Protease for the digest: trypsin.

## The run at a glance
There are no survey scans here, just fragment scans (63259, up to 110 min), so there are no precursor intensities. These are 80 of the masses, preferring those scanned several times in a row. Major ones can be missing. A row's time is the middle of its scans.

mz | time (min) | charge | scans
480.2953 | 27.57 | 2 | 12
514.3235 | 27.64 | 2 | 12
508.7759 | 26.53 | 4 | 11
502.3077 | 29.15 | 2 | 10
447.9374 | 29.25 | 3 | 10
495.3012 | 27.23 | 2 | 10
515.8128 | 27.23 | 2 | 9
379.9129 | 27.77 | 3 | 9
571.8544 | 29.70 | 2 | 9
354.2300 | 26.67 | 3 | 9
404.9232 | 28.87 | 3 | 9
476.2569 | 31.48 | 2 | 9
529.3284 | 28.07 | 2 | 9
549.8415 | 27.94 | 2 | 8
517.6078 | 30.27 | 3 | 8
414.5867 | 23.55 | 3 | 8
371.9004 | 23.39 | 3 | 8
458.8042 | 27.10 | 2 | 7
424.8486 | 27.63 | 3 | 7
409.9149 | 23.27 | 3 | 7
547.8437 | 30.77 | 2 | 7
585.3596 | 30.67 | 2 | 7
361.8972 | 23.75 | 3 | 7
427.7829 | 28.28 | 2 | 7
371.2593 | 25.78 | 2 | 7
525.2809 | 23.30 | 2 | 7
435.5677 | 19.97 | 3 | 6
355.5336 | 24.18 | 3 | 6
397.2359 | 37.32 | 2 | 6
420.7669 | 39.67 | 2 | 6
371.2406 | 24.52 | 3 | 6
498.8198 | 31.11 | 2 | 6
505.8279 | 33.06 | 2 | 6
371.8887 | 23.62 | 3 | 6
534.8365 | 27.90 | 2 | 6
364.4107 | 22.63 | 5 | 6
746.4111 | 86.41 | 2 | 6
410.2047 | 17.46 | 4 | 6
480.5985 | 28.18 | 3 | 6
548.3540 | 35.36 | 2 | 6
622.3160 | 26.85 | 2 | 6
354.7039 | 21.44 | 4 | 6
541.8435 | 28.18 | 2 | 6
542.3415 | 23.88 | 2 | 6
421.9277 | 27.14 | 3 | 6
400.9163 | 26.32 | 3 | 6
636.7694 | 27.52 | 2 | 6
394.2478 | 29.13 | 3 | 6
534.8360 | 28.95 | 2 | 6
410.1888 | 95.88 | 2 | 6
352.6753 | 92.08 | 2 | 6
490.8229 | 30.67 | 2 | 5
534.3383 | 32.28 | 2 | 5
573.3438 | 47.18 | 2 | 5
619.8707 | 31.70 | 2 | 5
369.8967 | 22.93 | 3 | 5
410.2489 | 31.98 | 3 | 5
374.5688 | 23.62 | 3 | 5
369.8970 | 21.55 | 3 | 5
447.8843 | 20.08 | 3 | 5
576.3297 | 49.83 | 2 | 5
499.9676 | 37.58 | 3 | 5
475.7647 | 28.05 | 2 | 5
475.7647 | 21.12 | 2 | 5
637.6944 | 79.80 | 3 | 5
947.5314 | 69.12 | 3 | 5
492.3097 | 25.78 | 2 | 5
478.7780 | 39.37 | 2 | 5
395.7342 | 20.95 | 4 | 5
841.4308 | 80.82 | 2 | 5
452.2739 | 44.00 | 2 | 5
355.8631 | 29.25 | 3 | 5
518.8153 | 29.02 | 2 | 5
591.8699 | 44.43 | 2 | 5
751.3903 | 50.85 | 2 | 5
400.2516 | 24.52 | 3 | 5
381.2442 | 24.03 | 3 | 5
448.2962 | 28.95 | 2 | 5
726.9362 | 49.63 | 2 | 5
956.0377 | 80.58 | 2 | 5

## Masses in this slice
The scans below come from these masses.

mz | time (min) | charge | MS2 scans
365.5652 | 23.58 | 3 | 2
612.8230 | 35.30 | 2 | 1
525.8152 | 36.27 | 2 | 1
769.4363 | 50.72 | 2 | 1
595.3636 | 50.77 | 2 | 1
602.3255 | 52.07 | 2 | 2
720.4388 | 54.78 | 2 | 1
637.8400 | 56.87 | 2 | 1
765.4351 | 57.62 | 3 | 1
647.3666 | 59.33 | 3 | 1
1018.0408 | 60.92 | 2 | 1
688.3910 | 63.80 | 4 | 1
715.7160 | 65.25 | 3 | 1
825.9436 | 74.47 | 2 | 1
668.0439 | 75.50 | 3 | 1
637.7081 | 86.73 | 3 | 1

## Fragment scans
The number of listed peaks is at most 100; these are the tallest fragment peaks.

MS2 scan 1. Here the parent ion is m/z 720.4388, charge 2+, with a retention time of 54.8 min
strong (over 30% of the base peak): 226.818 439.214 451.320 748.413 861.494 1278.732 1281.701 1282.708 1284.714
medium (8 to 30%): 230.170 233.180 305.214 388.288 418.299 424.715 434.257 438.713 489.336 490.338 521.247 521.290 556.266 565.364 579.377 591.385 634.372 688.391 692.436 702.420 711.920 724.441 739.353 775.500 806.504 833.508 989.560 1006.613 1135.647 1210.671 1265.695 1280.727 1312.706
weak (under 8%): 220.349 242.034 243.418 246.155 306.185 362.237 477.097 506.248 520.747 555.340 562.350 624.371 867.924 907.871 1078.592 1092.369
Top hit: [TMTpro]-ESLNIQK[TMTpro]
Confidence: high
Labelled peaks: 451.32 y1; 579.38 y2; 806.50 y4; 1006.61 y6; 434.26 b1; 521.29 b2; 634.37 b3; 748.41 b4; 861.49 b5; 989.56 b6; 562.35 y2-17; 833.51 a5; 711.92 precursor-17^2; 305.21 tag ion

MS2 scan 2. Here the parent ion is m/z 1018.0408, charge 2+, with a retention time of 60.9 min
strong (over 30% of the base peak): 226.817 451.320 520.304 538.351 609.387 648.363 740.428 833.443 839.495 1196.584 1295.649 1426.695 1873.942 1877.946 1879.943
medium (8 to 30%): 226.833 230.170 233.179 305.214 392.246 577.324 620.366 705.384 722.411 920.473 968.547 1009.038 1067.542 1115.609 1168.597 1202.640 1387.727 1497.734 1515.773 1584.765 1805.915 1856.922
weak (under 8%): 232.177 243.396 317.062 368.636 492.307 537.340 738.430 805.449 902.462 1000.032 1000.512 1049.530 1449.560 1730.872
Top hit: [TMTpro]-SQGAGQSFEVMASK[TMTpro]
Confidence: high
Labelled peaks: 451.32 y1; 538.35 y2; 609.39 y3; 740.43 y4; 839.50 y5; 968.55 y6; 1115.61 y7; 1202.64 y8; 1387.73 y10; 1515.77 y12; 392.25 b1; 520.30 b2; 577.32 b3; 648.36 b4; 705.38 b5; 833.44 b6; 920.47 b7; 1067.54 b8; 1196.58 b9; 1295.65 b10; 1426.70 b11; 1497.73 b12; 1584.77 b13; 722.41 y4-18; 902.46 b7-18; 1049.53 b8-18; 492.31 a2; 620.37 a4; 805.45 a6; 1168.60 a9; 1009.04 precursor-18^2; 305.21 tag ion

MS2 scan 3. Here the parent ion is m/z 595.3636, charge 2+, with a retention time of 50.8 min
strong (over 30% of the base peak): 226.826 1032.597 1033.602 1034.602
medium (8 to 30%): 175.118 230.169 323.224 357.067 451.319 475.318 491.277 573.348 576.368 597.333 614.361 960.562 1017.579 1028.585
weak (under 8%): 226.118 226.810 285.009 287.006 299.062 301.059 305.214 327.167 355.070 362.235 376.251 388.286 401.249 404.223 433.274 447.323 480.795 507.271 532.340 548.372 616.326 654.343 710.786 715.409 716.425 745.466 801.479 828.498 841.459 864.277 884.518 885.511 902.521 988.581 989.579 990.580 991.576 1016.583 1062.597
Top hit: [TMTpro]-GLTPQTLR
Confidence: low
Lower-ranked matches: [TMTpro]-GITPQTIR - low
Labelled peaks (best match): 175.12 y1; 614.36 y5; 715.41 y6; 828.50 y7; 362.24 b1; 475.32 b2; 576.37 b3; 801.48 b5; 902.52 b6; 597.33 y5-17; 884.52 b6-18; 447.32 a2; 548.37 a3; 305.21 tag ion

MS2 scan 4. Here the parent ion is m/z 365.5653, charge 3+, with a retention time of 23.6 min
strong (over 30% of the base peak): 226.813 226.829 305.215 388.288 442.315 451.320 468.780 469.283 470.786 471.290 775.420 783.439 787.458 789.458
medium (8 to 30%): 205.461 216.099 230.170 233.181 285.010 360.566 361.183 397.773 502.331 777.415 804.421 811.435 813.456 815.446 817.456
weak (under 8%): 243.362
Top hit: no peptide assigned

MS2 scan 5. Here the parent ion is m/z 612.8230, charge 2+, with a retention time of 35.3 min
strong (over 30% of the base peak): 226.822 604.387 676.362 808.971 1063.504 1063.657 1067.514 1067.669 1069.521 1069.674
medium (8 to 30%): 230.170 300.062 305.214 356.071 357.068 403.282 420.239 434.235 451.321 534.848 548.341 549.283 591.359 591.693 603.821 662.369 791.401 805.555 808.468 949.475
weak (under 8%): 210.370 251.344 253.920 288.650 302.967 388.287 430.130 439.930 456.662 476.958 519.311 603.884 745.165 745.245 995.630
Top hit: [TMTpro]-EDLETGTR
Confidence: fairly high
Labelled peaks: 434.24 y4; 676.36 y6; 549.28 b2; 662.37 b3; 791.40 b4; 949.48 b6; 603.82 precursor-18^2; 305.21 tag ion

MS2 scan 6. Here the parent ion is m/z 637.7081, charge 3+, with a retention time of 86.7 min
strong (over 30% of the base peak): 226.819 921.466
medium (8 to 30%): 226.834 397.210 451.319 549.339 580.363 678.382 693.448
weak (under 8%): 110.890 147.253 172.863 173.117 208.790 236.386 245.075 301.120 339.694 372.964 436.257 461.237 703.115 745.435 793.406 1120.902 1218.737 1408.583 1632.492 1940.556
Top hit: [TMTpro]-MLEDQLALLEK[TMTpro]
Confidence: fairly high
Lower-ranked matches: [TMTpro]-MLEDQLAILEK[TMTpro] - very low
Labelled peaks (best match): 451.32 y1; 580.36 y2; 693.45 y3; 436.26 b1; 549.34 b2; 678.38 b3; 793.41 b4; 921.47 b5

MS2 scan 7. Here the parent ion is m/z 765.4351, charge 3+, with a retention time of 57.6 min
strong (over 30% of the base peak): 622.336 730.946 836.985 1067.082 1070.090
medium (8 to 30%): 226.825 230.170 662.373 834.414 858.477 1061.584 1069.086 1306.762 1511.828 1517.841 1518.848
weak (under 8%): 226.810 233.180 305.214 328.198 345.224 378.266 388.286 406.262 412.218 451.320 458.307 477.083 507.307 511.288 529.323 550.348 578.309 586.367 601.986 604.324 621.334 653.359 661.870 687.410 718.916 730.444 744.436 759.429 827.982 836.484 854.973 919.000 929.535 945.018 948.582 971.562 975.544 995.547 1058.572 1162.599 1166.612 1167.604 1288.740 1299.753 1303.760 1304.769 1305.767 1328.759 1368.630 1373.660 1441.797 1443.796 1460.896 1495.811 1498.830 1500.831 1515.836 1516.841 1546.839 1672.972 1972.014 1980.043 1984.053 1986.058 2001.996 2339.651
Top hit: [TMTpro]-TTDPDGK[TMTpro]INGTQLGLR
Confidence: high
Labelled peaks: 345.22 y3; 458.31 y4; 586.37 y5; 687.41 y6; 744.44 y7; 858.48 y8; 971.56 y9; 1460.90 y11; 730.95 y11^2; 1672.97 y13; 836.99 y13^2; 945.02 y15^2; 406.26 b1; 507.31 b2; 622.34 b3; 834.41 b5; 662.37 b7^2; 718.92 b8^2; 854.97 b11^2; 919.00 b12^2; 975.54 b13^2; 328.20 y3-17; 827.98 y13-18^2; 604.32 b3-18; 995.55 b14-17^2; 378.27 a1; 759.43 precursor-18^3; 929.54 int. PDGK[TMTpro]IN; 305.21 tag ion

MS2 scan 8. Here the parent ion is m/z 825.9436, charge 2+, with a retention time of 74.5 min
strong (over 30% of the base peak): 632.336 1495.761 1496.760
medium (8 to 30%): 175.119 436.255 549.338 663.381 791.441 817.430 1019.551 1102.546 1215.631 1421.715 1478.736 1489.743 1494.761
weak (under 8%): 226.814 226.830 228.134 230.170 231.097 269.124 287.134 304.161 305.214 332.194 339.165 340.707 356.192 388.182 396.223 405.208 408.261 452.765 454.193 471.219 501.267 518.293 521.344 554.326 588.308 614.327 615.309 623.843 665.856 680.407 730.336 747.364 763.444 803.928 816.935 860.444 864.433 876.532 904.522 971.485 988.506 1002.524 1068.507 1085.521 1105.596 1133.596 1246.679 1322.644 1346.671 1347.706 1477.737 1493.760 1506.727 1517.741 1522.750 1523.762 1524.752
Top hit: [TMTpro]-MLNQLDNLTER
Confidence: high
Labelled peaks: 175.12 y1; 304.16 y2; 405.21 y3; 518.29 y4; 632.34 y5; 747.36 y6; 860.44 y7; 988.51 y8; 1102.55 y9; 1215.63 y10; 436.26 b1; 549.34 b2; 663.38 b3; 791.44 b4; 904.52 b5; 1019.55 b6; 1133.60 b7; 1246.68 b8; 287.13 y2-17; 388.18 y3-17; 501.27 y4-17; 614.33 y5-18; 615.31 y5-17; 730.34 y6-17; 971.49 y8-17; 1085.52 y9-17; 1002.52 b6-17; 408.26 a1; 521.34 a2; 763.44 a4; 876.53 a5; 1105.60 a7; 816.94 precursor-18^2; 817.43 precursor-17^2; 228.13 int. LN; 231.10 int. TE; 356.19 int. LNQ; 471.22 int. NQLD; 305.21 tag ion

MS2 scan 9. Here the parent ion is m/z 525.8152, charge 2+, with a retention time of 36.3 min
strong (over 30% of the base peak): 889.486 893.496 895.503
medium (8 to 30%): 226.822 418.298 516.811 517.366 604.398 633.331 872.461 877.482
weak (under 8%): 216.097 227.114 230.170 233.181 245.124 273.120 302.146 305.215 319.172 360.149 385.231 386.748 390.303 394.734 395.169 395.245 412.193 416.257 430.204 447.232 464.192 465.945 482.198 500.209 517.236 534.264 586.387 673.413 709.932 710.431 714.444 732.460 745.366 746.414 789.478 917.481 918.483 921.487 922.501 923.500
Top hit: [TMTpro]-LVSQGSR
Confidence: high
Labelled peaks: 319.17 y3; 447.23 y4; 534.26 y5; 633.33 y6; 418.30 b1; 517.37 b2; 604.40 b3; 732.46 b4; 789.48 b5; 245.12 y2-17; 302.15 y3-17; 430.20 y4-17; 517.24 y5-17; 586.39 b3-18; 714.44 b4-18; 390.30 a1; 516.81 precursor-18^2; 273.12 int. SQG; 360.15 int. SQGS; 305.22 tag ion

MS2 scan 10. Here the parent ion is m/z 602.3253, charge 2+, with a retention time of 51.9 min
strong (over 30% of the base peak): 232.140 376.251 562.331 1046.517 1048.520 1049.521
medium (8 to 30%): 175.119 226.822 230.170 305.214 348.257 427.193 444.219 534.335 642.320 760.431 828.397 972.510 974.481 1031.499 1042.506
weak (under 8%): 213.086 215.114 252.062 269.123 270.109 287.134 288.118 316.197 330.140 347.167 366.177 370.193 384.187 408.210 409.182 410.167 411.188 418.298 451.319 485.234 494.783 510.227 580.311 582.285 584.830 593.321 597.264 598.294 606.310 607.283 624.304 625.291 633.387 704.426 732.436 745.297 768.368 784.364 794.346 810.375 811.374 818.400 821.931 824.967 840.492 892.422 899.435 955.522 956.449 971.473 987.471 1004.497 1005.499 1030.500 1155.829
Top hit: [TMTpro]-AWPTPDGR
Confidence: high
Labelled peaks: 175.12 y1; 232.14 y2; 347.17 y3; 444.22 y4; 642.32 y6; 828.40 y7; 376.25 b1; 562.33 b2; 760.43 b4; 972.51 b6; 215.11 y2-17; 330.14 y3-17; 427.19 y4-17; 624.30 y6-18; 625.29 y6-17; 811.37 y7-17; 348.26 a1; 534.34 a2; 732.44 a4; 593.32 precursor-18^2; 213.09 int. PD; 270.11 int. PDG; 411.19 int. PTPD; 305.21 tag ion

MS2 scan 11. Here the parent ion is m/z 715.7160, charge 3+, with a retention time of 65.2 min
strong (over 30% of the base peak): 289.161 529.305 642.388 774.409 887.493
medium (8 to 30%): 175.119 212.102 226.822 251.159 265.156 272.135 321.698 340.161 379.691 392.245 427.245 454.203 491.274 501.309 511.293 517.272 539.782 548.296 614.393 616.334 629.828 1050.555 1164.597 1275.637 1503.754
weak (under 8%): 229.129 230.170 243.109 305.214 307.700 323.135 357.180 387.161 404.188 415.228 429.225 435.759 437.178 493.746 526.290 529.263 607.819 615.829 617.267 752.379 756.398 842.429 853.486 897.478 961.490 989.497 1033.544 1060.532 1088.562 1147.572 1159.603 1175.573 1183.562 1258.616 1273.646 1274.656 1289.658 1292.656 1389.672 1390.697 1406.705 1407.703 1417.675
Top hit: [TMTpro]-SHLPNQNYLGTVLDNR
Confidence: high
Labelled peaks: 175.12 y1; 289.16 y2; 404.19 y3; 517.27 y4; 616.33 y5; 774.41 y7; 887.49 y8; 1050.56 y9; 1164.60 y10; 1292.66 y11; 1406.71 y12; 1503.75 y13; 752.38 y13^2; 392.25 b1; 529.31 b2; 265.16 b2^2; 642.39 b3; 321.70 b3^2; 853.49 b5; 427.25 b5^2; 491.27 b6^2; 548.30 b7^2; 629.83 b8^2; 272.14 y2-17; 387.16 y3-17; 756.40 y7-18; 1147.57 y10-17; 1274.66 y11-18; 1275.64 y11-17; 1389.67 y12-17; 511.29 b2-18; 539.78 b7-17^2; 501.31 a2; 614.39 a3; 212.10 int. PN; 243.11 int. NQ; 340.16 int. PNQ; 454.20 int. PNQN; 617.27 int. PNQNY; 305.21 tag ion
Apparently also in the isolation window: [TMTpro]-HSDNVEAVFSMAQIHR, charge 3, m/z 715.70; its peaks: 842.43 y7; 989.50 y8; 1088.56 y9; 1159.60 y10; 1390.70 b10

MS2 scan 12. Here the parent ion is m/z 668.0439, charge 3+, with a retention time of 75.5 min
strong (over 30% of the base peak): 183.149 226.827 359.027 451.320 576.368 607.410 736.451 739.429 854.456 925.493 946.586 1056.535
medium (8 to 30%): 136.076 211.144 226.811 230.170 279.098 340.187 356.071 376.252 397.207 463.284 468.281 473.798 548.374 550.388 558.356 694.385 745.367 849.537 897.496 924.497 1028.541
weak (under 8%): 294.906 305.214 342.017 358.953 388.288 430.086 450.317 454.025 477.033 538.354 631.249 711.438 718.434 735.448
Top hit: [TMTpro]-ASIYN[Deamidated]AMPLEGVK[TMTpro]
Confidence: high
Labelled peaks: 451.32 y1; 550.39 y2; 607.41 y3; 736.45 y4; 849.54 y5; 946.59 y6; 473.80 y6^2; 376.25 b1; 463.28 b2; 576.37 b3; 739.43 b4; 854.46 b5; 925.49 b6; 1056.54 b7; 558.36 b3-18; 548.37 a3; 711.44 a4; 897.50 a6; 1028.54 a7; 183.15 int. PL-28; 211.14 int. PL; 279.10 int. YN[Deamidated]; 340.19 int. PLE; 397.21 int. PLEG; 136.08 imm(Y); 305.21 tag ion

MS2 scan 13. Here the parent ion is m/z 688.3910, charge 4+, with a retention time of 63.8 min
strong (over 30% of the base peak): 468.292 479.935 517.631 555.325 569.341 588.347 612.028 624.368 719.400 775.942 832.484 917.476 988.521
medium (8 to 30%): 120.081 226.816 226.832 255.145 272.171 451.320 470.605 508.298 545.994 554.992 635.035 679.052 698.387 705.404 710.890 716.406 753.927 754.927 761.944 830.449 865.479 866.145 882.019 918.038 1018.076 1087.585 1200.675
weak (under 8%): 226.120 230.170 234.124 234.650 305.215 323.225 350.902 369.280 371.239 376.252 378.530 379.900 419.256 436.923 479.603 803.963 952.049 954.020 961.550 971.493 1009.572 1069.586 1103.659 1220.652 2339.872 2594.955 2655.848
Top hit: [TMTpro]-RDK[TMTpro]EGNEIIVASNFTPVPR
Confidence: high
Labelled peaks: 272.17 y2; 371.24 y3; 468.29 y4; 234.65 y4^2; 569.34 y5; 716.41 y6; 830.45 y7; 917.48 y8; 988.52 y9; 1087.59 y10; 1200.68 y11; 379.90 b4^3; 436.92 b6^3; 719.40 b7^2; 479.94 b7^3; 775.94 b8^2; 517.63 b8^3; 832.48 b9^2; 555.33 b9^3; 882.02 b10^2; 588.35 b10^3; 612.03 b11^3; 1018.08 b13^2; 679.05 b13^3; 255.15 y2-17; 971.49 y9-17; 1069.59 y10-18; 710.89 b7-17^2; 952.05 b12-18^2; 120.08 imm(F); 305.22 tag ion

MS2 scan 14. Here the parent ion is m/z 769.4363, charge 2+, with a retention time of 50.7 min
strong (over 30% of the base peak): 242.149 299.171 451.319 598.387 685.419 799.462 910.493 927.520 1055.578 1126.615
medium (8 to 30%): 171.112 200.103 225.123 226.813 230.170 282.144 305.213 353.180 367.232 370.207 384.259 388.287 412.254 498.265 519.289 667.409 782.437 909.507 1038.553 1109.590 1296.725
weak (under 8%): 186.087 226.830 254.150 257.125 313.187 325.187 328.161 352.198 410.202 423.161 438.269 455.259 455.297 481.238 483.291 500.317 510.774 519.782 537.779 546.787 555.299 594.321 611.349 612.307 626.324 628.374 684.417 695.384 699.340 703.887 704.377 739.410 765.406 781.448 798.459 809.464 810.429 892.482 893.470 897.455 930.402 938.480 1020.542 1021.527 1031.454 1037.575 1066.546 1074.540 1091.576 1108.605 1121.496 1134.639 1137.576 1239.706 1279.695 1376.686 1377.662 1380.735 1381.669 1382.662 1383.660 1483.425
Top hit: LQGIAQQNSFK[TMTpro]
Confidence: high
Labelled peaks: 451.32 y1; 598.39 y2; 685.42 y3; 799.46 y4; 927.52 y5; 1055.58 y6; 1126.62 y7; 1239.71 y8; 1296.73 y9; 242.15 b2; 299.17 b3; 412.25 b4; 483.29 b5; 611.35 b6; 739.41 b7; 667.41 y3-18; 781.45 y4-18; 782.44 y4-17; 909.51 y5-18; 910.49 y5-17; 455.26 y5-18^2; 1037.58 y6-18; 1038.55 y6-17; 519.29 y6-18^2; 519.78 y6-17^2; 1108.61 y7-18; 1109.59 y7-17; 555.30 y7-17^2; 1279.70 y9-17; 703.89 y10-18^2; 704.38 y10-17^2; 225.12 b2-17; 282.14 b3-17; 594.32 b6-17; 384.26 a4; 455.30 a5; 171.11 int. GI; 186.09 int. QG; 200.10 int. AQ; 257.13 int. QQ; 313.19 int. IAQ; 328.16 int. AQQ; 370.21 int. QGIA; 305.21 tag ion

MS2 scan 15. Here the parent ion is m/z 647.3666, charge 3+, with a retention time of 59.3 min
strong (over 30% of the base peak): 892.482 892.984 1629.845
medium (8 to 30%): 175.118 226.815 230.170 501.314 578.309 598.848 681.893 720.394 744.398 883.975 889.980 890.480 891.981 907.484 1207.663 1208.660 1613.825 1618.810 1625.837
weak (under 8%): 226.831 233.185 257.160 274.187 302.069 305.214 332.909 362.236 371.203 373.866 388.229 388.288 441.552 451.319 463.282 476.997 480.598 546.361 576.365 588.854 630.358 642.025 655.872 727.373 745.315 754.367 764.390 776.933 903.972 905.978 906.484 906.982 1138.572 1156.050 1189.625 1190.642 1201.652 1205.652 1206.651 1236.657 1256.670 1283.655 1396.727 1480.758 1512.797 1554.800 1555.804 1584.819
Top hit: [TMTpro]-GTDWK[TMTpro]NEINVR
Confidence: high
Labelled peaks: 175.12 y1; 274.19 y2; 388.23 y3; 501.31 y4; 630.36 y5; 744.40 y6; 588.85 y7^2; 681.89 y8^2; 362.24 b1; 463.28 b2; 578.31 b3; 764.39 b4; 598.85 b5^2; 655.87 b6^2; 720.39 b7^2; 776.93 b8^2; 257.16 y2-17; 371.20 y3-17; 727.37 y6-17; 305.21 tag ion

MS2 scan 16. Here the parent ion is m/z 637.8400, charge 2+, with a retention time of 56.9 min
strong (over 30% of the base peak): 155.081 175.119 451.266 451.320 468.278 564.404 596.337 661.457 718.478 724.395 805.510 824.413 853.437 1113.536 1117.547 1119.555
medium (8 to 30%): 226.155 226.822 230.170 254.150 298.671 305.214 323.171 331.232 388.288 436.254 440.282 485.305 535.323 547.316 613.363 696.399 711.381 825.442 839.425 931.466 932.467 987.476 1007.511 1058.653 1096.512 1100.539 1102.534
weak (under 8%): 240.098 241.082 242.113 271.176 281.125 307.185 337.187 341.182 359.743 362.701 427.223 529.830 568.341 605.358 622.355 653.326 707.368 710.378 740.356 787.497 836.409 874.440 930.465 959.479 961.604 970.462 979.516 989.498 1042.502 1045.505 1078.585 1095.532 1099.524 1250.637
Top hit: [TMTpro]-MVSSDYLR
Confidence: high
Labelled peaks: 175.12 y1; 451.27 y3; 653.33 y5; 740.36 y6; 839.43 y7; 436.25 b1; 535.32 b2; 622.36 b3; 824.41 b5; 987.48 b6; 271.18 y2-17; 959.48 a6; 305.21 tag ion
Apparently also in the isolation window: [TMTpro]-YQQEPGVSGPLK[TMTpro], charge 3, m/z 637.70; its peaks: 451.32 y1; 564.40 y2; 596.34 b2; 661.46 y3; 718.48 y4; 724.40 b3; 805.51 y5; 853.44 b4; 961.60 y7; 1007.51 b6; 1058.65 y8; 1250.64 b9

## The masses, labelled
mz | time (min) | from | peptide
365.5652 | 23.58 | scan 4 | unknown
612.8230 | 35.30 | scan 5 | [TMTpro]-EDLETGTR
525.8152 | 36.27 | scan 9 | [TMTpro]-LVSQGSR
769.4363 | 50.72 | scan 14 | LQGIAQQNSFK[TMTpro]
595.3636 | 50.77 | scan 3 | [TMTpro]-GLTPQTLR (I or L uncertain)
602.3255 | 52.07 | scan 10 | [TMTpro]-AWPTPDGR
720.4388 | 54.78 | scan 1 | [TMTpro]-ESLNIQK[TMTpro]
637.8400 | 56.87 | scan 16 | [TMTpro]-MVSSDYLR
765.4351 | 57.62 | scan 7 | [TMTpro]-TTDPDGK[TMTpro]INGTQLGLR
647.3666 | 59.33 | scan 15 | [TMTpro]-GTDWK[TMTpro]NEINVR
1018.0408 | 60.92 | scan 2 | [TMTpro]-SQGAGQSFEVMASK[TMTpro]
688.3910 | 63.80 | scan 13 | [TMTpro]-RDK[TMTpro]EGNEIIVASNFTPVPR
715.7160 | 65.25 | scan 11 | [TMTpro]-SHLPNQNYLGTVLDNR
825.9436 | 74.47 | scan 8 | [TMTpro]-MLNQLDNLTER
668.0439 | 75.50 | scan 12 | [TMTpro]-ASIYN[Deamidated]AMPLEGVK[TMTpro]
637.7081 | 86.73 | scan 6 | [TMTpro]-MLEDQLALLEK[TMTpro]